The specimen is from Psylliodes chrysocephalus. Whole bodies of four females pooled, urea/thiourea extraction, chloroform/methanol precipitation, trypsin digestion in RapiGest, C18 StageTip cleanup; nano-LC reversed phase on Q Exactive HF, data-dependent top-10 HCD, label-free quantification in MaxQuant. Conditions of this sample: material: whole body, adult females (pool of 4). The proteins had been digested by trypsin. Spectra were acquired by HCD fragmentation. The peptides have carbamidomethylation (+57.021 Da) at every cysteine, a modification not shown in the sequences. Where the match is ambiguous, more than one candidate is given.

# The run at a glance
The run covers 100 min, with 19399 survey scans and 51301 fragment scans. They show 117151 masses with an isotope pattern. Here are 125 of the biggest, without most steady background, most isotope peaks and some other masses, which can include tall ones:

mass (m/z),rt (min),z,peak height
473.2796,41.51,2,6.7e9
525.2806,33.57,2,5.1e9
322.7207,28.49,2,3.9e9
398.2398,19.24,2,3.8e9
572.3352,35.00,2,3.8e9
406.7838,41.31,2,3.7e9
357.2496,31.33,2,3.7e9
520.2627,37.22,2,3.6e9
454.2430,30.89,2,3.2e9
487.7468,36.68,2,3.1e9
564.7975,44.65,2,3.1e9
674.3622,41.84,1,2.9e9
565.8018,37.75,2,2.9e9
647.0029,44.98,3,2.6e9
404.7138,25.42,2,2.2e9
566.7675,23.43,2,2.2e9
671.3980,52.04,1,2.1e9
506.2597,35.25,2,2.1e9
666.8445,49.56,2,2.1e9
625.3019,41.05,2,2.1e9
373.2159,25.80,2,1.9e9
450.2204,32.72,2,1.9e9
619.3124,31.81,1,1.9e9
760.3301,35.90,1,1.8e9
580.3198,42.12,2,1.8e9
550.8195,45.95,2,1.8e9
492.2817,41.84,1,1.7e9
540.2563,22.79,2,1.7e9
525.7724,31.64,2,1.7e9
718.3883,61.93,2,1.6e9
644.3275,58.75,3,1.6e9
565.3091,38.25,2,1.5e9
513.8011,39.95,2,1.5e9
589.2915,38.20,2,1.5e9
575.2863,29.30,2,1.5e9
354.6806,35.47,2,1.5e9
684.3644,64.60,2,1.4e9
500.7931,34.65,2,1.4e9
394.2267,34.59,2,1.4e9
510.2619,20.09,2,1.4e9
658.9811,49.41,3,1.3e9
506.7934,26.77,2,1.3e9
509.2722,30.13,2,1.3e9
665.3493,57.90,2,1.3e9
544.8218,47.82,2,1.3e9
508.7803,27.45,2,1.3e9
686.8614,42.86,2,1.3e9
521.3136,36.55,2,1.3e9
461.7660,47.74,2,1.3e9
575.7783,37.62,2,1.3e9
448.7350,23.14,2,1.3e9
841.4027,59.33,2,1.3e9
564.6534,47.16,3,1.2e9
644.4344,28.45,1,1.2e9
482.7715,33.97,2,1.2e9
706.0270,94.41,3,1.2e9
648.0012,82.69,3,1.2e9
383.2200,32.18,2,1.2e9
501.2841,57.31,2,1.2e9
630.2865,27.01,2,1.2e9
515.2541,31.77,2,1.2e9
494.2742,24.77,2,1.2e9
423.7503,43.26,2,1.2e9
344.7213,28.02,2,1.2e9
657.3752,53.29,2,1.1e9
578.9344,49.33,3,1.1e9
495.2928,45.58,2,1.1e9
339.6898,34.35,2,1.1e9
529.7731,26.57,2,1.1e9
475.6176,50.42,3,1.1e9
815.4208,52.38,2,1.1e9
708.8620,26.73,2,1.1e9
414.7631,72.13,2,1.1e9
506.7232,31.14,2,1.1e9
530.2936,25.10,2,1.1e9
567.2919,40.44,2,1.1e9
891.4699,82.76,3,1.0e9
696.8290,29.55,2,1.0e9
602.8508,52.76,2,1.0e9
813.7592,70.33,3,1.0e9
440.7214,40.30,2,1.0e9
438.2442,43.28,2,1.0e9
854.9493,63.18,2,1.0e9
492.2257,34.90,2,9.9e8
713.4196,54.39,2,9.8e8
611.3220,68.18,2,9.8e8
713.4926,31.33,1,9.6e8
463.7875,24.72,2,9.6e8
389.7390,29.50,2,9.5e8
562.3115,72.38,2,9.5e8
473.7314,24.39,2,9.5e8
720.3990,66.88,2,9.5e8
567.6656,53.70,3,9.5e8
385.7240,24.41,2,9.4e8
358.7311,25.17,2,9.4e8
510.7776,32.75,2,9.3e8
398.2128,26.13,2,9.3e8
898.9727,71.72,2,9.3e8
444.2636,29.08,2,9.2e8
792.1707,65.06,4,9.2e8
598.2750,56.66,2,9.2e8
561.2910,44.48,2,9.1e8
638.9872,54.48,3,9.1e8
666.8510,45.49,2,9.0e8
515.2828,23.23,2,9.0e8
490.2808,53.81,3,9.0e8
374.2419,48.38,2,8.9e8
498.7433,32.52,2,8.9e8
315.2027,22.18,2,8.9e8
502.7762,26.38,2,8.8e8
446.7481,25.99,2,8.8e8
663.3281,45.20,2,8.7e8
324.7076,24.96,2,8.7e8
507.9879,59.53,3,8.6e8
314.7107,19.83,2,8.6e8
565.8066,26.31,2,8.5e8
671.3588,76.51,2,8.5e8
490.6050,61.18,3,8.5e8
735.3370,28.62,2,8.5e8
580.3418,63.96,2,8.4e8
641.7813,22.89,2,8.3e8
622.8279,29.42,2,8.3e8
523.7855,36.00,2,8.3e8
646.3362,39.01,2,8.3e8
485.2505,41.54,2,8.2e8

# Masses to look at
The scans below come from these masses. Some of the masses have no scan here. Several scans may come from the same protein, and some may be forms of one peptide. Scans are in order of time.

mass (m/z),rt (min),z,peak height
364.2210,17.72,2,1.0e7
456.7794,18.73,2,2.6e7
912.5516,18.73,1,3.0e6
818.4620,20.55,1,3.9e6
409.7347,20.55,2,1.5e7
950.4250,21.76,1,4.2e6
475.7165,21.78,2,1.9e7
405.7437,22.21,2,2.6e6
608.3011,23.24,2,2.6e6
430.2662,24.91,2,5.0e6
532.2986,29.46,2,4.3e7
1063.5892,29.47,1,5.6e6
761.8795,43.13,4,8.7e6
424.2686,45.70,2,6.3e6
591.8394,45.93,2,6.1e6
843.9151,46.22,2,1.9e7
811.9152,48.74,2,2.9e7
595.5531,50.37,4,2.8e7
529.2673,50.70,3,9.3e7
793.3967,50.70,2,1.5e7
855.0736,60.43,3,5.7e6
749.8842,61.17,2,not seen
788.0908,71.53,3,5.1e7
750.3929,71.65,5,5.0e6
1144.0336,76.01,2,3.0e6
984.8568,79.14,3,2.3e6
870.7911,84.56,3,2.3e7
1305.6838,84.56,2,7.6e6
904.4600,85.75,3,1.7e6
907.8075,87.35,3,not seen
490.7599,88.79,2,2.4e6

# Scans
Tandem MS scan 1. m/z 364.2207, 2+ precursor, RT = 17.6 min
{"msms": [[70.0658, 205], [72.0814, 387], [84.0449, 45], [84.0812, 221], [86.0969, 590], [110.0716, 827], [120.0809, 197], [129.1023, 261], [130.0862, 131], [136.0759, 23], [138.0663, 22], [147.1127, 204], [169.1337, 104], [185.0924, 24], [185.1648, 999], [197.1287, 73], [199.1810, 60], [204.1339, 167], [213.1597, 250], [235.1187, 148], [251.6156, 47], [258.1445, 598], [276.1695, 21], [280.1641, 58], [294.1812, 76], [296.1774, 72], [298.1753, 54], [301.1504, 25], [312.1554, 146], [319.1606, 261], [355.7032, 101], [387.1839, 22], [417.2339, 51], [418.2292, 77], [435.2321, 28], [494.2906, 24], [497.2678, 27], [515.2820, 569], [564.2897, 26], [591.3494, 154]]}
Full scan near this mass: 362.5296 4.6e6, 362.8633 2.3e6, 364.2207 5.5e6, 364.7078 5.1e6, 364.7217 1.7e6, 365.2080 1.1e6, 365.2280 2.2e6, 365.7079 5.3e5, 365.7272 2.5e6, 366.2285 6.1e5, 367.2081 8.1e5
Sequences that fit: {"VLPVDGK": "firm"}
Protein: Aldehyde dehydrogenase domain-containing protein (PSYICH_LOCUS13986, A0A9P0GKG8)
Explained peaks: 147.1127 is y1 +K; 204.1339 is y2 +G; 319.1606 is y3 +D; 418.2292 is y4 +V; 515.2820 is y5 +P; 258.1445 is y5 2+; 213.1597 is b2 +VL; 129.1023 is y1-H2O; 130.0862 is y1-NH3; 301.1504 is y3-H2O; 497.2678 is y5-H2O; 185.1648 is a2; 355.7032 is prec-NH3 2+; 169.1337 is int(PV-CO); 197.1287 is int(PV); 312.1554 is int(PVD); 70.0658 is immonium P; 72.0814 is immonium V; 84.0812 is immonium K-NH3; 86.0969 is immonium L/I

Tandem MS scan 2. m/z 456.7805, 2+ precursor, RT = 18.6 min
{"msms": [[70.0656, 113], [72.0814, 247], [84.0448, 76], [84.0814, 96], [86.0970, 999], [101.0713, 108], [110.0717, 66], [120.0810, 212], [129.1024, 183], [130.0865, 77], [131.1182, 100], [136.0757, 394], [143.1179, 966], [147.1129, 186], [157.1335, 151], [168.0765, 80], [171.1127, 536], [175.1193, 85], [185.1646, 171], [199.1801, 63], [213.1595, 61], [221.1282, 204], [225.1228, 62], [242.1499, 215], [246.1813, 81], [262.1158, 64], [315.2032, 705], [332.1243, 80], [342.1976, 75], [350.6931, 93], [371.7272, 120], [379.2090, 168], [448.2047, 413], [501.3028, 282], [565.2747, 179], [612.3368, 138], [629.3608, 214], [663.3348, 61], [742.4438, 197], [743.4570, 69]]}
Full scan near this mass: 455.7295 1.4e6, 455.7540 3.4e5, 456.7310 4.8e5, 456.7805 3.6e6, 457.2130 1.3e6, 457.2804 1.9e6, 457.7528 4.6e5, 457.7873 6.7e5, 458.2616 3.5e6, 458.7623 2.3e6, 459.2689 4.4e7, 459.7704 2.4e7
Sequences that fit: {"AVIQSVPAK": "firm"}
Protein: Aldehyde dehydrogenase domain-containing protein (PSYICH_LOCUS13986, A0A9P0GKG8)
Explained peaks: 147.1129 is y1 +K; 315.2032 is y3 +PA; 501.3028 is y5 +SV; 629.3608 is y6 +Q; 742.4438 is y7 +I; 371.7272 is y7 2+; 171.1127 is b2 +AV; 129.1024 is y1-H2O; 130.0865 is y1-NH3; 242.1499 is y5-H2O 2+; 612.3368 is y6-NH3; 143.1179 is a2; 185.1646 is int(VI-CO); 213.1595 is int(VI); 70.0656 is immonium P; 72.0814 is immonium V; 84.0448 is immonium Q-NH3; 84.0814 is immonium K-NH3; 86.0970 is immonium L/I; 101.0713 is immonium Q

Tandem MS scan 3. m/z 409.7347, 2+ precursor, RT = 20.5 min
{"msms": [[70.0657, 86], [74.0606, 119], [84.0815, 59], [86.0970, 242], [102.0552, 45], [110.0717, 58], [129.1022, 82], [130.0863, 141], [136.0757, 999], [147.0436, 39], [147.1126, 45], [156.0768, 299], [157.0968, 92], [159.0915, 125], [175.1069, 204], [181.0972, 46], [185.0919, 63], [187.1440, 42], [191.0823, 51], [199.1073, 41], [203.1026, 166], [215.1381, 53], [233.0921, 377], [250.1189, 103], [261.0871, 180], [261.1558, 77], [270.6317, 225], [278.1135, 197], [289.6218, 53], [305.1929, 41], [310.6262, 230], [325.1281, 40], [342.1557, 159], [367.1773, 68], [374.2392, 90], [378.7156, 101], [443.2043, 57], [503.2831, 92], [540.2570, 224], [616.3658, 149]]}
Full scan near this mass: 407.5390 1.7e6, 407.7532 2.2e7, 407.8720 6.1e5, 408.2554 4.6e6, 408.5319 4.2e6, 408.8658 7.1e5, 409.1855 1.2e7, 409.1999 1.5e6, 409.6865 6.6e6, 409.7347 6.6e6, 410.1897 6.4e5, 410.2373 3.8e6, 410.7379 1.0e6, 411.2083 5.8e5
Sequences that fit: {"TTLELGGK": "firm"}
Protein: Aldehyde dehydrogenase domain-containing protein (PSYICH_LOCUS13986, A0A9P0GKG8)
Explained peaks: 147.1126 is y1 +K; 261.1558 is y3 +GG; 374.2392 is y4 +L; 503.2831 is y5 +E; 616.3658 is y6 +L; 203.1026 is b2 +TT; 129.1022 is y1-H2O; 130.0863 is y1-NH3; 185.0919 is b2-H2O; 74.0606 is a1; 175.1069 is a2; 84.0815 is immonium K-NH3; 86.0970 is immonium L/I; 102.0552 is immonium E

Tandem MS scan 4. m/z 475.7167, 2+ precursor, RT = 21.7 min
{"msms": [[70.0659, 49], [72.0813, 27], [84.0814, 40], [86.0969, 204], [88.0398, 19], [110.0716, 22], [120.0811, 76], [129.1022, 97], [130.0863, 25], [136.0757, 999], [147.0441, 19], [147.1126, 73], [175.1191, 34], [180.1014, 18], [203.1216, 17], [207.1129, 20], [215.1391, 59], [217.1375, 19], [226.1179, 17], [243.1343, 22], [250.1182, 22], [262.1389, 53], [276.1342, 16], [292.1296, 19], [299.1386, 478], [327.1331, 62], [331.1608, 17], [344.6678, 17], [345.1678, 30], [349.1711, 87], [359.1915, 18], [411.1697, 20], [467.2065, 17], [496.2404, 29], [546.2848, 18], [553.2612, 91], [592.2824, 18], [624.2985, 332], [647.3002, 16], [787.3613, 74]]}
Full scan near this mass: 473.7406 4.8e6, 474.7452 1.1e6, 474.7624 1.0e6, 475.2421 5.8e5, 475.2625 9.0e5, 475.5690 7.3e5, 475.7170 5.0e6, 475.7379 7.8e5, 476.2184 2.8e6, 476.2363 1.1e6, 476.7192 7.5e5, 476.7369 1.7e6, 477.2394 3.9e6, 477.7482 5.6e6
Sequences that fit: {"YYAGFSDK": "firm"}
Protein: Aldehyde dehydrogenase domain-containing protein (PSYICH_LOCUS13986, A0A9P0GKG8)
Explained peaks: 147.1126 is y1 +K; 262.1389 is y2 +D; 349.1711 is y3 +S; 496.2404 is y4 +F; 553.2612 is y5 +G; 624.2985 is y6 +A; 787.3613 is y7 +Y; 327.1331 is b2 +YY; 129.1022 is y1-H2O; 130.0863 is y1-NH3; 331.1608 is y3-H2O; 299.1386 is a2; 467.2065 is prec-NH3 2+; 276.1342 is int(AGF); 292.1296 is int(YAG); 84.0814 is immonium K-NH3; 88.0398 is immonium D; 120.0811 is immonium F; 136.0757 is immonium Y

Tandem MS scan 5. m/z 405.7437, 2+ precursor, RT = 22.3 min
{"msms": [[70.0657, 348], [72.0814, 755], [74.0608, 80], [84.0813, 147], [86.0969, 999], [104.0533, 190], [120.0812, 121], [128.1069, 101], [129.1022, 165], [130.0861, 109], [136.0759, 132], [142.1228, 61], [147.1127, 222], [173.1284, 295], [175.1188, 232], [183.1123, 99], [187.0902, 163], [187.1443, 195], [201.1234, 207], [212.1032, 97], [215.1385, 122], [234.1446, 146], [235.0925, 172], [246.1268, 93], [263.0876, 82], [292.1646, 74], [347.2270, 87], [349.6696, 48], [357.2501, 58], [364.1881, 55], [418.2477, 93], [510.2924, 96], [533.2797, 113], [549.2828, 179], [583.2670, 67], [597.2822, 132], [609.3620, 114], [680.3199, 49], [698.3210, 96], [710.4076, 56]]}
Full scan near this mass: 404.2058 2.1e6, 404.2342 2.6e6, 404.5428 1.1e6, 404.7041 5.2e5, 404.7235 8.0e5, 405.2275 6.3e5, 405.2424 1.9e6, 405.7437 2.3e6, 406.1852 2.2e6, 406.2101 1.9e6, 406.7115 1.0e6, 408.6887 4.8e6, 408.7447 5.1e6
Sequences that fit: {"VTVYLSK selected as M+1": "firm"}
Protein: Phosrestin-1 (PSYICH_LOCUS2161, A0A9P0CH19)
Explained peaks: 147.1127 is y1 +K; 234.1446 is y2 +S; 347.2270 is y3 +L; 510.2924 is y4 +Y; 609.3620 is y5 +V; 710.4076 is y6 +T; 201.1234 is b2 +VT; 129.1022 is y1-H2O; 130.0861 is y1-NH3; 183.1123 is b2-H2O; 173.1284 is a2; 364.1881 is int(TVY); 72.0814 is immonium V; 74.0608 is immonium T; 84.0813 is immonium K-NH3; 86.0969 is immonium L/I; 136.0759 is immonium Y

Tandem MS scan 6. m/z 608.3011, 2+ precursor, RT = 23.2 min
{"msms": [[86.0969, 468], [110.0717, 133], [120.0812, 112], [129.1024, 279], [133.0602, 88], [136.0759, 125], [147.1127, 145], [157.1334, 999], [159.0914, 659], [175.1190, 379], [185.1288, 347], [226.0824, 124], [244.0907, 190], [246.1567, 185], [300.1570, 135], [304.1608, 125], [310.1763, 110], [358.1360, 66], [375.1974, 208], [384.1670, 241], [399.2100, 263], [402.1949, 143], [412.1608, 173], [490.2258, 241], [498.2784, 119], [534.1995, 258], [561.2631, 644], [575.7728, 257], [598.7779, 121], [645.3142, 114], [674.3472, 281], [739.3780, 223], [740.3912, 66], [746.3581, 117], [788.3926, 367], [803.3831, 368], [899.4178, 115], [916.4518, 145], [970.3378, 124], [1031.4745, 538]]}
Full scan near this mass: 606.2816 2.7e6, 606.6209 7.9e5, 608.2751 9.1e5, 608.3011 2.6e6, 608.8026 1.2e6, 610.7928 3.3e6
Sequences that fit: {"AIDQNLADEAR": "firm"}
Protein: Uncharacterized protein (PSYICH_LOCUS6409, A0A9P0G867)
Explained peaks: 175.1190 is y1 +R; 246.1567 is y2 +A; 375.1974 is y3 +E; 490.2258 is y4 +D; 561.2631 is y5 +A; 674.3472 is y6 +L; 788.3926 is y7 +N; 916.4518 is y8 +Q; 1031.4745 is y9 +D; 185.1288 is b2 +AI; 300.1570 is b3 +D; 899.4178 is y8-NH3; 157.1334 is a2; 244.0907 is int(DQ); 358.1360 is int(DQN); 86.0969 is immonium L/I

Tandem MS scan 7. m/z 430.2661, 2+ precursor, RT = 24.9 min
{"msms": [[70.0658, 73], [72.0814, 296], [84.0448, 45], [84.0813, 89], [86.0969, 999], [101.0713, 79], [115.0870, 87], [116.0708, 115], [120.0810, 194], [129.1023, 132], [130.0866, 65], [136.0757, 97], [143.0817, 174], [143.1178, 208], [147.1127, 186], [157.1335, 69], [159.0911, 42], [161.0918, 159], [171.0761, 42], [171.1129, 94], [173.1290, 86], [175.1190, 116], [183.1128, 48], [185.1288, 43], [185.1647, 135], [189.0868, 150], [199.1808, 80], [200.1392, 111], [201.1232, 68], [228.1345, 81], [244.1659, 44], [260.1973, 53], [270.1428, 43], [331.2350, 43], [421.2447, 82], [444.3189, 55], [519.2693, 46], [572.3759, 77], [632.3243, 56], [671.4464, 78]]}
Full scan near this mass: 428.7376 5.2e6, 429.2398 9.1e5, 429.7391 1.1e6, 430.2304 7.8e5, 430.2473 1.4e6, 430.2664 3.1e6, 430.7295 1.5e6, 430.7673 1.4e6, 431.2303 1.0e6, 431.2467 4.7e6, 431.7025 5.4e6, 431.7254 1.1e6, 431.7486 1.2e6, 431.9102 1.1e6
Sequences that fit: {"STVQLAIK": "good", "STVAQILK": "speculative"}
The evidence is split between these peptides.
Protein: Phosrestin-1 (PSYICH_LOCUS2161, A0A9P0CH19)
Explained peaks (best match): 147.1127 is y1 +K; 260.1973 is y2 +I; 331.2350 is y3 +A; 444.3189 is y4 +L; 572.3759 is y5 +Q; 671.4464 is y6 +V; 189.0868 is b2 +ST; 129.1023 is y1-H2O; 130.0866 is y1-NH3; 171.0761 is b2-H2O; 270.1428 is b3-H2O; 161.0918 is a2; 157.1335 is int(LA-CO); 173.1290 is int(TV-CO); 183.1128 is int(TV-H2O); 185.1288 is int(LA); 200.1392 is int(VQ-CO); 201.1232 is int(TV); 228.1345 is int(VQ); 72.0814 is immonium V; 84.0448 is immonium Q-NH3; 84.0813 is immonium K-NH3; 86.0969 is immonium L/I; 101.0713 is immonium Q

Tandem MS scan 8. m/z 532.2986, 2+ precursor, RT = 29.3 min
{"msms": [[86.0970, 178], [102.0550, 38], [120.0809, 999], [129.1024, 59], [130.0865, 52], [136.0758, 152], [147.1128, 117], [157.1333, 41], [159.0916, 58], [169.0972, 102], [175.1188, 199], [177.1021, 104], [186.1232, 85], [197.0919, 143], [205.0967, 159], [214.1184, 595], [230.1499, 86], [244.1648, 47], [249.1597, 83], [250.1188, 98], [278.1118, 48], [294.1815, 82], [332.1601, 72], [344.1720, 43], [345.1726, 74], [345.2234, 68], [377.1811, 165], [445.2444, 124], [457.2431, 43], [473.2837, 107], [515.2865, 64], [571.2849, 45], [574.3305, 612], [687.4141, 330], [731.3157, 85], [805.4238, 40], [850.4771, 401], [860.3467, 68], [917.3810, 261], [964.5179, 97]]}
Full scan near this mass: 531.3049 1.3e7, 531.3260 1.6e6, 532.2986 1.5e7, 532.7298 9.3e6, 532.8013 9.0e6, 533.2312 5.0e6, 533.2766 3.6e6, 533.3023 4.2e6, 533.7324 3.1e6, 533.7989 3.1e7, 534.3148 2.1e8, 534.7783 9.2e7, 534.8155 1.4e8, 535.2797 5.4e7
Sequences that fit: {"VNYITQGLR": "firm"}
Protein: Aldehyde dehydrogenase domain-containing protein (PSYICH_LOCUS13986, A0A9P0GKG8)
Explained peaks: 175.1188 is y1 +R; 345.2234 is y3 +GL; 473.2837 is y4 +Q; 574.3305 is y5 +T; 687.4141 is y6 +I; 850.4771 is y7 +Y; 964.5179 is y8 +N; 214.1184 is b2 +VN; 377.1811 is b3 +Y; 197.0919 is b2-NH3; 186.1232 is a2; 250.1188 is int(NY-CO); 278.1118 is int(NY); 86.0970 is immonium L/I; 136.0758 is immonium Y

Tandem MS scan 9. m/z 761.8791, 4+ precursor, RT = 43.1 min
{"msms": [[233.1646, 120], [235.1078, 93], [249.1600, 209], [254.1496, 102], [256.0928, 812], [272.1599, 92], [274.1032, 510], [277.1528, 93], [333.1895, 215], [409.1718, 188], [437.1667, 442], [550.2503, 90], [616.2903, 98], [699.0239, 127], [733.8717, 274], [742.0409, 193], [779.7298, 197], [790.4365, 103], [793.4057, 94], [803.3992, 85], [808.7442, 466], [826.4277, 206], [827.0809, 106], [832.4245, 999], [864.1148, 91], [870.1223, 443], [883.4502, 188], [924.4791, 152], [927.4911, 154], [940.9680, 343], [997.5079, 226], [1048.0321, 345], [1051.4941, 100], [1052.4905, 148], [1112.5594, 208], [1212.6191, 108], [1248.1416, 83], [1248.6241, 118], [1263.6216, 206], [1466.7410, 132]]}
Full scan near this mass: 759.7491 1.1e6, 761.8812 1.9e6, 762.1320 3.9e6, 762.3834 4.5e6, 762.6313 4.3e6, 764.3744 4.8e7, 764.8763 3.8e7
Sequences that fit: {"DSAYIASLETLDNGKPYAHAHGDLATSVK": "firm"}
Protein: Aldehyde dehydrogenase domain-containing protein (PSYICH_LOCUS13986, A0A9P0GKG8)
Explained peaks: 790.4365 is y8; 927.4911 is y9 +H; 1466.7410 is y14; 733.8717 is y14 2+; 826.4277 is y16 2+ +GK; 883.4502 is y17 2+ +N; 940.9680 is y18 2+ +D; 997.5079 is y19 2+ +L; 1048.0321 is y20 2+ +T; 699.0239 is y20 3+; 1112.5594 is y21 2+ +E; 742.0409 is y21 3+; 779.7298 is y22 3+ +L; 1212.6191 is y23 2+ +S; 808.7442 is y23 3+; 1248.1416 is y24 2+ +A; 832.4245 is y24 3+; 870.1223 is y25 3+ +I; 924.4791 is y26 3+ +Y; 274.1032 is b3 +DSA; 437.1667 is b4 +Y; 550.2503 is b5 +I; 1051.4941 is b10; 256.0928 is b3-H2O; 803.3992 is b8-H2O; 409.1718 is a4; 235.1078 is int(AY); 249.1600 is int(YI-CO); 254.1496 is int(IAS-H2O); 272.1599 is int(IAS); 277.1528 is int(YI)

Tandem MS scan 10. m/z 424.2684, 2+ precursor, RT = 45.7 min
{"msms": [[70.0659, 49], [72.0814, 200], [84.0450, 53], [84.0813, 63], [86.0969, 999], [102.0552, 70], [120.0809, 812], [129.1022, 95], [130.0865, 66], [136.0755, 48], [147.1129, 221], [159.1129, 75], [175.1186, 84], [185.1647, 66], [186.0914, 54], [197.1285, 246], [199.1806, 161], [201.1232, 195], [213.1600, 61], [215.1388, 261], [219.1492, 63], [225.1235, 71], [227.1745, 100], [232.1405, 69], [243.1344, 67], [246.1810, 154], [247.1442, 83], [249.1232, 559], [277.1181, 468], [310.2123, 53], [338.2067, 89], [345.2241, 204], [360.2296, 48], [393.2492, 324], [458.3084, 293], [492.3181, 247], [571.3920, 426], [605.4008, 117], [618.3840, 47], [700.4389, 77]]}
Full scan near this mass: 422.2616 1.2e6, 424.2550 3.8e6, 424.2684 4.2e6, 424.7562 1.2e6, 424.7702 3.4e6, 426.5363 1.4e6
Sequences that fit: {"ELIVFVK": "firm"}
Protein: CHK kinase-like domain-containing protein (PSYICH_LOCUS3043, A0A9P0G4P8)
Explained peaks: 147.1129 is y1 +K; 246.1810 is y2 +V; 393.2492 is y3 +F; 492.3181 is y4 +V; 605.4008 is y5 +I; 243.1344 is b2 +EL; 129.1022 is y1-H2O; 130.0865 is y1-NH3; 225.1235 is b2-H2O; 338.2067 is b3-H2O; 102.0552 is a1; 215.1388 is a2; 185.1647 is int(IV-CO); 199.1806 is int(LI-CO); 213.1600 is int(IV); 219.1492 is int(VF-CO); 227.1745 is int(LI); 247.1442 is int(VF); 360.2296 is int(IVF); 72.0814 is immonium V; 84.0450 is immonium E-H2O; 84.0813 is immonium K-NH3; 86.0969 is immonium L/I; 120.0809 is immonium F

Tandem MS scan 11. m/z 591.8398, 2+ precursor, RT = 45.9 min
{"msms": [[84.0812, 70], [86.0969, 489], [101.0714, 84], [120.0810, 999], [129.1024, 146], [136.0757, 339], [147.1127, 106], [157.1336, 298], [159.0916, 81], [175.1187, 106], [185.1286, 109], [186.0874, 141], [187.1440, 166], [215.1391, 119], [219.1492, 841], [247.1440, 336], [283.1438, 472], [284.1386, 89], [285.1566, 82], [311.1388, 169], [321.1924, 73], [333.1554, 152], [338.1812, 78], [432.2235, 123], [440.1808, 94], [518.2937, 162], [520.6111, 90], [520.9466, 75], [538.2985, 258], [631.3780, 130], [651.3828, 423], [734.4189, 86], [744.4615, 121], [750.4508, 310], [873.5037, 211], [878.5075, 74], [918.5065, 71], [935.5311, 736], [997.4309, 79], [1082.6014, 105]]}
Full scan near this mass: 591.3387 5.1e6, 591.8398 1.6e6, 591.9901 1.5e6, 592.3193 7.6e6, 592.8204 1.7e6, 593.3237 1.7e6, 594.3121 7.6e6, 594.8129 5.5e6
Sequences that fit: {"VFGQVLTVYR selected as M+1": "firm"}
Protein: Phosrestin-1 (PSYICH_LOCUS2161, A0A9P0CH19)
Explained peaks: 175.1187 is y1 +R; 338.1812 is y2 +Y; 538.2985 is y4 +TV; 651.3828 is y5 +L; 750.4508 is y6 +V; 878.5075 is y7 +Q; 935.5311 is y8 +G; 1082.6014 is y9 +F; 247.1440 is b2 +VF; 432.2235 is b4 +GQ; 918.5065 is y8-NH3; 219.1492 is a2; 186.0874 is int(GQ); 187.1440 is int(LT-CO); 215.1391 is int(LT); 285.1566 is int(GQV); 333.1554 is int(FGQ); 86.0969 is immonium L/I; 101.0714 is immonium Q; 120.0810 is immonium F; 136.0757 is immonium Y

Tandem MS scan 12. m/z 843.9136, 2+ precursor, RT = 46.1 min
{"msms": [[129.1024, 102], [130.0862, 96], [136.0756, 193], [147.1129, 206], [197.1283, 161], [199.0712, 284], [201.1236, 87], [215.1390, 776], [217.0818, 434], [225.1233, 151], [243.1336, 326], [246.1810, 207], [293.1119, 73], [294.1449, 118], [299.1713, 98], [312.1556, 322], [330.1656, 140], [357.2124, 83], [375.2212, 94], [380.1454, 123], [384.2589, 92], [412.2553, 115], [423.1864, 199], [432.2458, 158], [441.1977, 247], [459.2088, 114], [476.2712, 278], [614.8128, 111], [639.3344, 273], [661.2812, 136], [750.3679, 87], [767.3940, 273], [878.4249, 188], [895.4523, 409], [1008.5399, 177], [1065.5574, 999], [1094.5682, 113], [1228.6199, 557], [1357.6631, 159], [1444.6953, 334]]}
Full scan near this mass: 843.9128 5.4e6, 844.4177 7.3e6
Sequences that fit: {"ELSEYGLQQYTEVK": "firm"}
Protein: Aldehyde dehydrogenase domain-containing protein (PSYICH_LOCUS13986, A0A9P0GKG8)
Explained peaks: 147.1129 is y1 +K; 246.1810 is y2 +V; 375.2212 is y3 +E; 476.2712 is y4 +T; 639.3344 is y5 +Y; 767.3940 is y6 +Q; 895.4523 is y7 +Q; 1008.5399 is y8 +L; 1065.5574 is y9 +G; 1228.6199 is y10 +Y; 614.8128 is y10 2+; 1357.6631 is y11 +E; 1444.6953 is y12 +S; 243.1336 is b2 +EL; 330.1656 is b3 +S; 459.2088 is b4 +E; 129.1024 is y1-H2O; 130.0862 is y1-NH3; 357.2124 is y3-H2O; 750.3679 is y6-NH3; 878.4249 is y7-NH3; 225.1233 is b2-H2O; 312.1556 is b3-H2O; 441.1977 is b4-H2O; 661.2812 is b6-H2O; 215.1390 is a2; 199.0712 is int(SE-H2O); 201.1236 is int(LS); 217.0818 is int(SE); 293.1119 is int(EY); 299.1713 is int(GLQ); 380.1454 is int(SEY); 136.0756 is immonium Y

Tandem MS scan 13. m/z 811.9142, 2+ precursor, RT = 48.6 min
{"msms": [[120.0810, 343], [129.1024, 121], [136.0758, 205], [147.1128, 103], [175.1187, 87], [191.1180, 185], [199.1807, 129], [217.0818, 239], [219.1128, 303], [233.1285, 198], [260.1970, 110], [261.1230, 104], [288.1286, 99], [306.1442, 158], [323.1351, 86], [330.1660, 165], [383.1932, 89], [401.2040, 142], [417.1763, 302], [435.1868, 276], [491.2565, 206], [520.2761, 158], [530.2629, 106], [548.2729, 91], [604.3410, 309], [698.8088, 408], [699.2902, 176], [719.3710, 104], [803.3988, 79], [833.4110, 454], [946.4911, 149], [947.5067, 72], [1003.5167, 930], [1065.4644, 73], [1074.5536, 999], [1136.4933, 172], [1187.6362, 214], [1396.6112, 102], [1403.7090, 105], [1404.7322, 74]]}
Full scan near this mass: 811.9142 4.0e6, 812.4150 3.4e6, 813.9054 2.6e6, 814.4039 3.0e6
Sequences that fit: {"FASEIAGINDLGTTGR selected as M+1": "good"}
Protein: NADH-ubiquinone oxidoreductase 75 kDa subunit, mitochondrial (PSYICH_LOCUS8781, A0A9P0D0V9)
Explained peaks: 175.1187 is y1 +R; 491.2565 is y5; 604.3410 is y6 +L; 719.3710 is y7 +D; 833.4110 is y8 +N; 946.4911 is y9 +I; 1003.5167 is y10 +G; 1074.5536 is y11 +A; 1187.6362 is y12 +I; 1403.7090 is y14 +SE; 219.1128 is b2 +FA; 306.1442 is b3 +S; 435.1868 is b4 +E; 548.2729 is b5 +I; 417.1763 is b4-H2O; 530.2629 is b5-H2O; 191.1180 is a2; 520.2761 is a5; 217.0818 is int(SE); 330.1660 is int(SEI); 401.2040 is int(ASEI); 120.0810 is immonium F

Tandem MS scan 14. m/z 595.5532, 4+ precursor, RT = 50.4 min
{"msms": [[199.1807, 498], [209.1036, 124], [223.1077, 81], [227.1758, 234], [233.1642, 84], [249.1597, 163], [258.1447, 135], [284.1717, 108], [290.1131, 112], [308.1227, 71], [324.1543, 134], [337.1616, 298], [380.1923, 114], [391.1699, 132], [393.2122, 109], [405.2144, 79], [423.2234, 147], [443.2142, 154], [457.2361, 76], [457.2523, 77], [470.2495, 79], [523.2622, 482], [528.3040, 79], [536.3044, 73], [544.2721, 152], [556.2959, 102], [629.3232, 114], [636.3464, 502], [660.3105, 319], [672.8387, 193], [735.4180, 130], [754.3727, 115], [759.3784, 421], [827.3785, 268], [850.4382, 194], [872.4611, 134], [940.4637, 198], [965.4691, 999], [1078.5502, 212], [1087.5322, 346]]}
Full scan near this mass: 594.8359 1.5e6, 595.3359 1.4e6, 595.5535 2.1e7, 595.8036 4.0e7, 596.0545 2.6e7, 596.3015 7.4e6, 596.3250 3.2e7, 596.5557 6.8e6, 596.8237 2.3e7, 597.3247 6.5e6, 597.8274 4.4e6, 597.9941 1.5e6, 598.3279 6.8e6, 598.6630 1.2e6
Sequences that fit: {"AHQPPEVLYSGIFINNEWHK": "firm"}
Protein: Aldehyde dehydrogenase domain-containing protein (PSYICH_LOCUS13986, A0A9P0GKG8)
Explained peaks: 284.1717 is y2 +HK; 470.2495 is y3 +W; 827.3785 is y6 +NNE; 940.4637 is y7 +I; 1087.5322 is y8 +F; 544.2721 is y8 2+; 629.3232 is y10 2+ +GI; 672.8387 is y11 2+ +S; 754.3727 is y12 2+ +Y; 209.1036 is b2 +AH; 337.1616 is b3 +Q; 660.3105 is b6 +PPE; 759.3784 is b7 +V; 380.1923 is b7 2+; 872.4611 is b8 +L; 258.1447 is int(SGI); 290.1131 is int(YSG-H2O); 308.1227 is int(YSG); 324.1543 is int(PPE); 405.2144 is int(SGIF); 423.2234 is int(PPEV); 536.3044 is int(PPEVL)

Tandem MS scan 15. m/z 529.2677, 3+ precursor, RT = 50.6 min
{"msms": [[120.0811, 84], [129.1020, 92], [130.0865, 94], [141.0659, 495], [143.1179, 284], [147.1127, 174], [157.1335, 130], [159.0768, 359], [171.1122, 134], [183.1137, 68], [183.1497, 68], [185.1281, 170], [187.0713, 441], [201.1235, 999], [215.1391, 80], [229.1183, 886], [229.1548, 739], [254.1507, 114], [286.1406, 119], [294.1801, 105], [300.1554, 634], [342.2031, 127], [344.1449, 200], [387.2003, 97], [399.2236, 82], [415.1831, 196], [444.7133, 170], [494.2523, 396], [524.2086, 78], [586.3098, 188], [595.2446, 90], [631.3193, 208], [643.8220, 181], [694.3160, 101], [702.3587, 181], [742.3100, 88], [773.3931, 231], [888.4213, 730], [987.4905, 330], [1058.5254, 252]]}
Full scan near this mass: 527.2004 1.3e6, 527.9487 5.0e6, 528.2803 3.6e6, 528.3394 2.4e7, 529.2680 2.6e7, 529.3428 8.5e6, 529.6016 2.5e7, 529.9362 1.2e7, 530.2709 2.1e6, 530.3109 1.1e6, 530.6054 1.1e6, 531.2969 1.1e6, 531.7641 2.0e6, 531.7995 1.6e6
Sequences that fit: {"ADIDLAVDAAHEAFK": "firm"}
Protein: Aldehyde dehydrogenase domain-containing protein (PSYICH_LOCUS13986, A0A9P0GKG8)
Explained peaks: 147.1127 is y1 +K; 294.1801 is y2 +F; 183.1137 is y3 2+ +A; 631.3193 is y5 +HE; 702.3587 is y6 +A; 773.3931 is y7 +A; 387.2003 is y7 2+; 888.4213 is y8 +D; 444.7133 is y8 2+; 987.4905 is y9 +V; 1058.5254 is y10 +A; 586.3098 is y11 2+ +L; 643.8220 is y12 2+ +D; 187.0713 is b2 +AD; 300.1554 is b3 +I; 415.1831 is b4 +D; 129.1020 is y1-H2O; 130.0865 is y1-NH3; 159.0768 is a2; 143.1179 is int(AV-CO); 157.1335 is int(LA-CO); 171.1122 is int(AV); 185.1281 is int(LA); 201.1235 is int(DI-CO); 229.1183 is int(DI); 286.1406 is int(AVD); 342.2031 is int(IDL); 344.1449 is int(DID); 399.2236 is int(DLAV); 120.0811 is immonium F

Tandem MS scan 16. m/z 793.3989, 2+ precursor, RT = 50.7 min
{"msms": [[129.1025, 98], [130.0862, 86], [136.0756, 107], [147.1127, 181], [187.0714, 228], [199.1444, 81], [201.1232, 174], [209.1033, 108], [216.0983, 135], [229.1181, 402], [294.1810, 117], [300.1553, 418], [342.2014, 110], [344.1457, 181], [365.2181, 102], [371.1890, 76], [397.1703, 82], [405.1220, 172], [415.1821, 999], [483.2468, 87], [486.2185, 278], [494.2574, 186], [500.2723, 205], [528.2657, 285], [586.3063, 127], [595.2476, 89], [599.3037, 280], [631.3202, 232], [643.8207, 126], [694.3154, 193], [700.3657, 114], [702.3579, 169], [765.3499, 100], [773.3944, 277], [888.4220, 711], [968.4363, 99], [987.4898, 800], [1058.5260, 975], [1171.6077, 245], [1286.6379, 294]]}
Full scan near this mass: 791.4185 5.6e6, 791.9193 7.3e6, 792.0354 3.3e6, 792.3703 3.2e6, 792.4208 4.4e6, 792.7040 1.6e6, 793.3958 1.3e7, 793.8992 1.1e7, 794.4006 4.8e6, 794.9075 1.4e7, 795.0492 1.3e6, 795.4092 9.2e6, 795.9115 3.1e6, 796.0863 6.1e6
The same neutral mass as scan 15, at another charge and at about the same time. Shared peaks include scan 15's y5, y6, y7, y8, y9, y10, y11 2+ and y12 2+.
Sequences that fit: {"ADIDLAVDAAHEAFK": "firm"}
Protein: Aldehyde dehydrogenase domain-containing protein (PSYICH_LOCUS13986, A0A9P0GKG8)
Explained peaks: 147.1127 is y1 +K; 294.1810 is y2 +F; 365.2181 is y3 +A; 494.2574 is y4 +E; 631.3202 is y5 +H; 702.3579 is y6 +A; 773.3944 is y7 +A; 888.4220 is y8 +D; 987.4898 is y9 +V; 1058.5260 is y10 +A; 1171.6077 is y11 +L; 586.3063 is y11 2+; 1286.6379 is y12 +D; 643.8207 is y12 2+; 700.3657 is y13 2+ +I; 187.0714 is b2 +AD; 300.1553 is b3 +I; 415.1821 is b4 +D; 528.2657 is b5 +L; 599.3037 is b6 +A; 129.1025 is y1-H2O; 130.0862 is y1-NH3; 397.1703 is b4-H2O; 500.2723 is a5; 201.1232 is int(DI-CO); 209.1033 is int(AH); 229.1181 is int(DI); 342.2014 is int(IDL); 344.1457 is int(DID)

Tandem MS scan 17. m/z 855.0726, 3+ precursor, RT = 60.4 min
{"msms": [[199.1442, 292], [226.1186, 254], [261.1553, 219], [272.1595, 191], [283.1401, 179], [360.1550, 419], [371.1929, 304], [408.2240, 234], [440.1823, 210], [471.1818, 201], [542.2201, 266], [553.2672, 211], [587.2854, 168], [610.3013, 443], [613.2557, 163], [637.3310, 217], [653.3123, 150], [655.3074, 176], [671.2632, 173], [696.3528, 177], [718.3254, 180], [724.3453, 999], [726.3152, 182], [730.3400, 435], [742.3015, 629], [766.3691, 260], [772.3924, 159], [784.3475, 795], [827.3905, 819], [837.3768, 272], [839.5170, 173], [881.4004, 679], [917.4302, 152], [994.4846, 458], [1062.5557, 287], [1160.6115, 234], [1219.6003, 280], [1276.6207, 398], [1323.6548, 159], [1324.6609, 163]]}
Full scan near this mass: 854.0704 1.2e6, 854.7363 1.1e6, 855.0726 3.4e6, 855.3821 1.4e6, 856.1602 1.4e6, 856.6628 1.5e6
Sequences that fit: {"VVGDPFDPTTEQGPQIDETQFNK selected as M+1": "good"}
Protein: Aldehyde dehydrogenase domain-containing protein (PSYICH_LOCUS13986, A0A9P0GKG8)
Explained peaks: 261.1553 is y2 +NK; 408.2240 is y3 +F; 637.3310 is y5 +TQ; 766.3691 is y6 +E; 881.4004 is y7 +D; 994.4846 is y8 +I; 1219.6003 is y10 +PQ; 610.3013 is y10 2+; 1276.6207 is y11 +G; 199.1442 is b2 +VV; 371.1929 is b4 +GD; 730.3400 is b7 +PFD; 827.3905 is b8 +P; 553.2672 is y9-NH3 2+; 226.1186 is int(PQ); 283.1401 is int(QGP); 360.1550 is int(DPF)

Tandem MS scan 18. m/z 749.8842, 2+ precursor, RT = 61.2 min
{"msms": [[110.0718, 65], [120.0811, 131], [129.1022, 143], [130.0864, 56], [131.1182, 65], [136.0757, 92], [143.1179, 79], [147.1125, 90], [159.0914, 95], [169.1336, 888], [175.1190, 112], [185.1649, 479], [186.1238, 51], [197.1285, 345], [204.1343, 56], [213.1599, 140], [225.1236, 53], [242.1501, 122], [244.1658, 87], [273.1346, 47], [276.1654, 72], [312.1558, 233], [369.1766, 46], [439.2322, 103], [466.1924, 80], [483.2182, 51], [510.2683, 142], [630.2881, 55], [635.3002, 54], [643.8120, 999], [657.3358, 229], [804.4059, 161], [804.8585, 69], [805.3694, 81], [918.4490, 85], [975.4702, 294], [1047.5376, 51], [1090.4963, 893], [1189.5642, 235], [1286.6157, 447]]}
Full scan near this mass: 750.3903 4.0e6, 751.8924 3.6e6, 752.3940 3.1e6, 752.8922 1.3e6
Sequences that fit: {"VIPVDGNFFAYTR": "good"}
Protein: a variant or close relative of Aldehyde dehydrogenase domain-containing protein (PSYICH_LOCUS13986, A0A9P0GKG8)
Explained peaks: 175.1190 is y1 +R; 276.1654 is y2 +T; 439.2322 is y3 +Y; 510.2683 is y4 +A; 657.3358 is y5 +F; 804.4059 is y6 +F; 918.4490 is y7 +N; 975.4702 is y8 +G; 1090.4963 is y9 +D; 1189.5642 is y10 +V; 1286.6157 is y11 +P; 643.8120 is y11 2+; 213.1599 is b2 +VI; 635.3002 is y11-NH3 2+; 185.1649 is a2; 169.1336 is int(PV-CO); 197.1285 is int(PV); 312.1558 is int(PVD); 369.1766 is int(PVDG); 483.2182 is int(PVDGN); 630.2881 is int(PVDGNF); 120.0811 is immonium F; 136.0757 is immonium Y

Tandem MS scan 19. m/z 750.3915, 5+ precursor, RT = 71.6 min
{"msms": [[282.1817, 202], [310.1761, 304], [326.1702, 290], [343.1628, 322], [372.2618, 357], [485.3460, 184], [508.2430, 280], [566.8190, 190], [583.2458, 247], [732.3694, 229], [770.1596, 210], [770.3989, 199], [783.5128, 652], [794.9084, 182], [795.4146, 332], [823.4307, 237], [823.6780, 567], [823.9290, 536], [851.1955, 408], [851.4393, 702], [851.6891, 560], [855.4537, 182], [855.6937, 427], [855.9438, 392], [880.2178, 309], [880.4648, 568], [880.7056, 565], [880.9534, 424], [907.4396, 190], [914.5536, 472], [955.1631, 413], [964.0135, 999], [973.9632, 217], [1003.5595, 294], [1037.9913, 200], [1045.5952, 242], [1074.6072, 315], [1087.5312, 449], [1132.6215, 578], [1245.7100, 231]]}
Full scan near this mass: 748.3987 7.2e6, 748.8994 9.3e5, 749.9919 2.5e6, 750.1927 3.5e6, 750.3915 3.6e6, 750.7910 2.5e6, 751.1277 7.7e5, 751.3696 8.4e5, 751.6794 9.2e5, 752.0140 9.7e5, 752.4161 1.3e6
Sequences that fit: {"EVVQDVTLHDLDAANAKPQGGQDVLSMMGQLLKPK selected as M+2": "fair", "EVVQDVTLHDLDAAN[+0.9840]AKPQGGQDVLSMMGQLLKPK selected as M+1": "speculative"}
The extra dalton could be deamidation or an isotope peak.
Protein: RuvB-like helicase (PSYICH_LOCUS4079, A0A9P0CN99)
Explained peaks (best match): 372.2618 is y3 +KPK; 485.3460 is y4 +L; 783.5128 is y7 +GQL; 914.5536 is y8 +M; 1045.5952 is y9 +M; 1132.6215 is y10 +S; 566.8190 is y10 2+; 1245.7100 is y11 +L; 964.0135 is y18 2+; 310.1761 is b3-H2O; 343.1628 is int(VQD); 583.2458 is int(PQGGQD)

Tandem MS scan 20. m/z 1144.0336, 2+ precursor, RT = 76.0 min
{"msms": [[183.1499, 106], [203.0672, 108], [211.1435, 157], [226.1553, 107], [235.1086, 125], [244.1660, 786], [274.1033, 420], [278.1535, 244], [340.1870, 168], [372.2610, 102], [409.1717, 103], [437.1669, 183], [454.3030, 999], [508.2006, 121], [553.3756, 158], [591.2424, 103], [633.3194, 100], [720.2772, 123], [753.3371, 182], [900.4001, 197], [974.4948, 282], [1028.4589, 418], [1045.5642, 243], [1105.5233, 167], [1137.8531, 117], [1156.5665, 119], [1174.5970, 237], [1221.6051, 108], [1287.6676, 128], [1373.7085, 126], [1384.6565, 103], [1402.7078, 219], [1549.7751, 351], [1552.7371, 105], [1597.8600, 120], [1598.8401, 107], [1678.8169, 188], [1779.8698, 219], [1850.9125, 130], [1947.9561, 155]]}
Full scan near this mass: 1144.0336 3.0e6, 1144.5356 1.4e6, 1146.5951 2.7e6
Sequences that fit: {"SDAYATEFDLEAEEYVPLPK": "firm"}
Protein: RuvB-like helicase (PSYICH_LOCUS4079, A0A9P0CN99)
Explained peaks: 244.1660 is y2 +PK; 454.3030 is y4 +PL; 553.3756 is y5 +V; 1045.5642 is y9; 1174.5970 is y10 +E; 1287.6676 is y11 +L; 1402.7078 is y12 +D; 1549.7751 is y13 +F; 1678.8169 is y14 +E; 1779.8698 is y15 +T; 1850.9125 is y16 +A; 203.0672 is b2 +SD; 274.1033 is b3 +A; 437.1669 is b4 +Y; 508.2006 is b5 +A; 226.1553 is y2-H2O; 591.2424 is b6-H2O; 720.2772 is b7-H2O; 409.1717 is a4; 183.1499 is int(PL-CO); 211.1435 is int(PL); 235.1086 is int(AY)

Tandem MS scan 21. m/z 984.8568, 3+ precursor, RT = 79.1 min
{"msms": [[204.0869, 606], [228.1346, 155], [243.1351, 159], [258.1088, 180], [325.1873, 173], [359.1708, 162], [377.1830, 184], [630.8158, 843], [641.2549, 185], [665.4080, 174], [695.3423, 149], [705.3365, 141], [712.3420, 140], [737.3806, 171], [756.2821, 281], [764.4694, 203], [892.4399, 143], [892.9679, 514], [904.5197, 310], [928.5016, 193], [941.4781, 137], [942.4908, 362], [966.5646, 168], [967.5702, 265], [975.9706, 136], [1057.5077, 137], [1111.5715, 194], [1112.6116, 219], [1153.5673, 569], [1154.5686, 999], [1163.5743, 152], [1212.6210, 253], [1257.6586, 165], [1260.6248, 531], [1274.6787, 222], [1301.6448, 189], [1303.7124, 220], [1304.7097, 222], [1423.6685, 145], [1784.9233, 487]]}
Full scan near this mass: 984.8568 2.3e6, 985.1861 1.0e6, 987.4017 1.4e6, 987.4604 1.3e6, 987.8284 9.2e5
Sequences that fit: {"EAGFPAGVLNIVPGFGDAGAALVENPKVDK": "tentative"}
Protein: Aldehyde dehydrogenase domain-containing protein (PSYICH_LOCUS13986, A0A9P0GKG8), if the peptide is right
Explained peaks: 928.5016 is y8; 1112.6116 is y10 +AL; 1784.9233 is y18; 892.9679 is y18 2+; 942.4908 is y19 2+ +V; 1274.6787 is y26 2+; 258.1088 is b3 +EAG; 1304.7097 is b14-H2O; 228.1346 is int(AGV); 325.1873 is int(PAGV); 359.1708 is int(PGFG)

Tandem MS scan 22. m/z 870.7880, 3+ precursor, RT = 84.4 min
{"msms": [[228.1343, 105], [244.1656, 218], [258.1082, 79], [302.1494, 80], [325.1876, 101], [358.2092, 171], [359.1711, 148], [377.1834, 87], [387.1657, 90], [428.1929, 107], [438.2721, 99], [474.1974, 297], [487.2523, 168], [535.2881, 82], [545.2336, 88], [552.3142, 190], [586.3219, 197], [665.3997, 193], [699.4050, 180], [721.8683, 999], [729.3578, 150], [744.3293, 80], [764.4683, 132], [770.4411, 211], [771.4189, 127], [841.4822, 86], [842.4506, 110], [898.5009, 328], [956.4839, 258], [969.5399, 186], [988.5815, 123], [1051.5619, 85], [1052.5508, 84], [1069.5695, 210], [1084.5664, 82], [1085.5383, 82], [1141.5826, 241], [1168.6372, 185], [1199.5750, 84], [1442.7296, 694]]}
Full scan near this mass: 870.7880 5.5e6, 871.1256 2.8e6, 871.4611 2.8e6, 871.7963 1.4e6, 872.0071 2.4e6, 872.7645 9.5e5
Sequences that fit: {"EAGFPAGVLNIVPGFGDAGAALVENPK": "firm"}
Protein: Aldehyde dehydrogenase domain-containing protein (PSYICH_LOCUS13986, A0A9P0GKG8)
Explained peaks: 244.1656 is y2 +PK; 358.2092 is y3 +N; 487.2523 is y4 +E; 586.3219 is y5 +V; 699.4050 is y6 +L; 770.4411 is y7 +A; 841.4822 is y8 +A; 898.5009 is y9 +G; 969.5399 is y10 +A; 1084.5664 is y11 +D; 1141.5826 is y12 +G; 1442.7296 is y15 +PGF; 721.8683 is y15 2+; 258.1082 is b3 +EAG; 729.3578 is b8; 956.4839 is b10 +LN; 1069.5695 is b11 +I; 1168.6372 is b12 +V; 387.1657 is b4-H2O; 1051.5619 is b11-H2O; 1052.5508 is b11-NH3; 228.1343 is int(LN); 302.1494 is int(GFP); 325.1876 is int(PAGV); 359.1711 is int(PGFG); 438.2721 is int(PAGVL); 474.1974 is int(PGFGD); 545.2336 is int(PGFGDA); 552.3142 is int(PAGVLN)

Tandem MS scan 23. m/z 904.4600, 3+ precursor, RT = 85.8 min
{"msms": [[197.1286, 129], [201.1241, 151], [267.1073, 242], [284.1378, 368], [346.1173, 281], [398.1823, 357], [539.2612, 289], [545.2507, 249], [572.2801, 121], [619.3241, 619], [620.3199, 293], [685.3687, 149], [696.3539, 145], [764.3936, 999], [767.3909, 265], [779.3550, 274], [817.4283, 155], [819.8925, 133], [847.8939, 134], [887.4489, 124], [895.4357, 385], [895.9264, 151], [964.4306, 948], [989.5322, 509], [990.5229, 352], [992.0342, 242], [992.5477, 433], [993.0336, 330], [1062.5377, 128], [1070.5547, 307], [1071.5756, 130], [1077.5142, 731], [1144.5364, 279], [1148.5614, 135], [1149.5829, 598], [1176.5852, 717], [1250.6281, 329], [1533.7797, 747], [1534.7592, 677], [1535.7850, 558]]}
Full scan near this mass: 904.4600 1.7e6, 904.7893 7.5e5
Sequences that fit: {"HEPVGVCGQIVPWNFPLMMLAWK selected as M+2": "good"}
Protein: a variant or close relative of Aldehyde dehydrogenase domain-containing protein (PSYICH_LOCUS13986, A0A9P0GKG8)
Explained peaks: 989.5322 is y8; 1533.7797 is y12; 767.3909 is y12 2+; 267.1073 is b2 +HE; 619.3241 is b6; 779.3550 is b7 +C; 964.4306 is b9 +GQ; 1077.5142 is b10 +I; 539.2612 is b10 2+; 1176.5852 is b11 +V; 197.1286 is int(PV); 284.1378 is int(PW); 346.1173 is int(CGQ); 398.1823 is int(PWN); 545.2507 is int(PWNF)

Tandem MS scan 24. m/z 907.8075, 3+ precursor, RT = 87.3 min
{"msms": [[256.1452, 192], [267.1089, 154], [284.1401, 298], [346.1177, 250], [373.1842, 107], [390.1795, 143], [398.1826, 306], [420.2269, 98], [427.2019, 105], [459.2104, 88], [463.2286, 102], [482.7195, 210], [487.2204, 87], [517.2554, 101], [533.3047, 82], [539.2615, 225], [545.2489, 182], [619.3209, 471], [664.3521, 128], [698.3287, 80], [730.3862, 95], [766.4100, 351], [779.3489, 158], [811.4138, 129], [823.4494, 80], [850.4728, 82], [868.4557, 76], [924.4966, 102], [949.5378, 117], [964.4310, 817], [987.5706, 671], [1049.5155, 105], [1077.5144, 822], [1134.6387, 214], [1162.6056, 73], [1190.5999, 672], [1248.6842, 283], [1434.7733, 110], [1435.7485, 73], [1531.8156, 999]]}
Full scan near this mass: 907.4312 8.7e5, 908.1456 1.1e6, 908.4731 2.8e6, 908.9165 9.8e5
Sequences that fit: {"HEPVGVCGQIIPWNFPLLMLSWK": "firm"}
Protein: Aldehyde dehydrogenase domain-containing protein (PSYICH_LOCUS13986, A0A9P0GKG8)
Explained peaks: 420.2269 is y3 +SWK; 533.3047 is y4 +L; 664.3521 is y5 +M; 987.5706 is y8 +PLL; 1134.6387 is y9 +F; 1248.6842 is y10 +N; 1434.7733 is y11 +W; 1531.8156 is y12 +P; 766.4100 is y12 2+; 267.1089 is b2 +HE; 463.2286 is b4 +PV; 619.3209 is b6 +GV; 779.3489 is b7 +C; 390.1795 is b7 2+; 964.4310 is b9 +GQ; 482.7195 is b9 2+; 1077.5144 is b10 +I; 539.2615 is b10 2+; 1190.5999 is b11 +I; 1049.5155 is a10; 1162.6056 is a11; 256.1452 is int(PW-CO); 284.1401 is int(PW); 346.1177 is int(CGQ); 398.1826 is int(PWN); 545.2489 is int(PWNF)

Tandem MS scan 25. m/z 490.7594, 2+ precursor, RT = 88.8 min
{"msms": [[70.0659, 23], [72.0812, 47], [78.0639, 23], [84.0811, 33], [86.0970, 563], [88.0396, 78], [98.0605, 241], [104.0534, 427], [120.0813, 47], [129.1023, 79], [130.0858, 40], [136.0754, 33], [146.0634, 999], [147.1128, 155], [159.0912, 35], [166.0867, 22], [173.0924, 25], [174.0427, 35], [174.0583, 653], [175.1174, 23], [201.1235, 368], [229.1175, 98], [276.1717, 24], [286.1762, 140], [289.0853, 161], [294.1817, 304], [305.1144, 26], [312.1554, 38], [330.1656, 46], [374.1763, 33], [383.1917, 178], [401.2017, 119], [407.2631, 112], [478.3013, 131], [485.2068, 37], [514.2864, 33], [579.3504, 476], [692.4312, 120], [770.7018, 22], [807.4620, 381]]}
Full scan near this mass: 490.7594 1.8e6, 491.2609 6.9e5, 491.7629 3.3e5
Sequences that fit: {"[+42.0106]-MDITALFK": "firm"}
Protein: Syntaxin-18 (PSYICH_LOCUS13801, A0A9P0D722)
Explained peaks: 147.1128 is y1 +K; 294.1817 is y2 +F; 407.2631 is y3 +L; 478.3013 is y4 +A; 579.3504 is y5 +T; 692.4312 is y6 +I; 807.4620 is y7 +D; 174.0583 is b1 +[+42.0106]-M; 289.0853 is b2 +D; 129.1023 is y1-H2O; 130.0858 is y1-NH3; 276.1717 is y2-H2O; 485.2068 is b4-H2O; 146.0634 is a1; 374.1763 is a3; 173.0924 is int(TA); 201.1235 is int(DI-CO); 229.1175 is int(DI); 286.1762 is int(ITA); 312.1554 is int(DIT-H2O); 330.1656 is int(DIT); 401.2017 is int(DITA); 84.0811 is immonium K-NH3; 86.0970 is immonium L/I; 88.0396 is immonium D; 104.0534 is immonium M; 120.0813 is immonium F

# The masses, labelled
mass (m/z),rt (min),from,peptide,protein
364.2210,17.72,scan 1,VLPVDGK,Aldehyde dehydrogenase domain-containing protein (A0A9P0GKG8)
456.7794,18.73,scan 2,AVIQSVPAK,Aldehyde dehydrogenase domain-containing protein (A0A9P0GKG8)
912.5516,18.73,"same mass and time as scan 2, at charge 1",AVIQSVPAK,Aldehyde dehydrogenase domain-containing protein (A0A9P0GKG8)
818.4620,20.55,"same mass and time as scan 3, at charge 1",TTLELGGK,Aldehyde dehydrogenase domain-containing protein (A0A9P0GKG8)
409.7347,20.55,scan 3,TTLELGGK,Aldehyde dehydrogenase domain-containing protein (A0A9P0GKG8)
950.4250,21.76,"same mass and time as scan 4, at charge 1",YYAGFSDK,Aldehyde dehydrogenase domain-containing protein (A0A9P0GKG8)
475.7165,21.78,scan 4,YYAGFSDK,Aldehyde dehydrogenase domain-containing protein (A0A9P0GKG8)
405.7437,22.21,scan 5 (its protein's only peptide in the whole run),VTVYLSK selected as M+1,Phosrestin-1 (A0A9P0CH19) (rests on one peptide)
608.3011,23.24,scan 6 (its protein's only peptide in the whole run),AIDQNLADEAR,Uncharacterized protein (A0A9P0G867) (rests on one peptide)
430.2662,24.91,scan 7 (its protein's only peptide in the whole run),STVQLAIK,Phosrestin-1 (A0A9P0CH19) (rests on one peptide)
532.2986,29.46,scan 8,VNYITQGLR,Aldehyde dehydrogenase domain-containing protein (A0A9P0GKG8)
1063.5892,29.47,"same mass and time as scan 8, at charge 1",VNYITQGLR,Aldehyde dehydrogenase domain-containing protein (A0A9P0GKG8)
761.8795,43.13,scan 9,DSAYIASLETLDNGKPYAHAHGDLATSVK,Aldehyde dehydrogenase domain-containing protein (A0A9P0GKG8)
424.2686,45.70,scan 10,ELIVFVK,CHK kinase-like domain-containing protein (A0A9P0G4P8)
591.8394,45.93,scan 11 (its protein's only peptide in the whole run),VFGQVLTVYR selected as M+1,Phosrestin-1 (A0A9P0CH19) (rests on one peptide)
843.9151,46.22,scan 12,ELSEYGLQQYTEVK,Aldehyde dehydrogenase domain-containing protein (A0A9P0GKG8)
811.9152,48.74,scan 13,FASEIAGINDLGTTGR selected as M+1,"NADH-ubiquinone oxidoreductase 75 kDa subunit, mitochondrial (A0A9P0D0V9)"
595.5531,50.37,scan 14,AHQPPEVLYSGIFINNEWHK,Aldehyde dehydrogenase domain-containing protein (A0A9P0GKG8)
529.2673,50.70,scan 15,ADIDLAVDAAHEAFK,Aldehyde dehydrogenase domain-containing protein (A0A9P0GKG8)
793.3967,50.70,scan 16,ADIDLAVDAAHEAFK,Aldehyde dehydrogenase domain-containing protein (A0A9P0GKG8)
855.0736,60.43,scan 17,VVGDPFDPTTEQGPQIDETQFNK selected as M+1,Aldehyde dehydrogenase domain-containing protein (A0A9P0GKG8)
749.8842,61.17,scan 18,VIPVDGNFFAYTR,a variant or close relative of Aldehyde dehydrogenase domain-containing protein (A0A9P0GKG8)
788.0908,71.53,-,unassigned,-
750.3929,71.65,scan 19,EVVQDVTLHDLDAANAKPQGGQDVLSMMGQLLKPK selected as M+2 (uncertain),RuvB-like helicase (A0A9P0CN99)
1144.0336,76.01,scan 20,SDAYATEFDLEAEEYVPLPK,RuvB-like helicase (A0A9P0CN99)
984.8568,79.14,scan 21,EAGFPAGVLNIVPGFGDAGAALVENPKVDK (uncertain),"Aldehyde dehydrogenase domain-containing protein (A0A9P0GKG8), if the peptide is right"
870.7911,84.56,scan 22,EAGFPAGVLNIVPGFGDAGAALVENPK,Aldehyde dehydrogenase domain-containing protein (A0A9P0GKG8)
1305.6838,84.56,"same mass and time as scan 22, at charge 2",EAGFPAGVLNIVPGFGDAGAALVENPK,Aldehyde dehydrogenase domain-containing protein (A0A9P0GKG8)
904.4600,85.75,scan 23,HEPVGVCGQIVPWNFPLMMLAWK selected as M+2,a variant or close relative of Aldehyde dehydrogenase domain-containing protein (A0A9P0GKG8)
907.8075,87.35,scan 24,HEPVGVCGQIIPWNFPLLMLSWK,Aldehyde dehydrogenase domain-containing protein (A0A9P0GKG8)
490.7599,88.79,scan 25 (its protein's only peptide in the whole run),[+42.0106]-MDITALFK,Syntaxin-18 (A0A9P0D722) (rests on one peptide)

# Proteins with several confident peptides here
- Scans 1, 2, 3, 4, 8, 9, 12, 14, 15, 16, 17, 18, 22, 23 and 24: 14 peptides of Aldehyde dehydrogenase domain-containing protein (PSYICH_LOCUS13986, A0A9P0GKG8) or of its close relatives. Scan 21 may belong here too.
- Scans 5, 7 and 11: 3 peptides of Phosrestin-1 (PSYICH_LOCUS2161, A0A9P0CH19). These scans cover residues 17-23, 52-61 and 160-167 of its 401 residues.
- Scans 19 and 20: 2 peptides of RuvB-like helicase (PSYICH_LOCUS4079, A0A9P0CN99). These scans cover residues 206-225 and 233-267 of its 456 residues.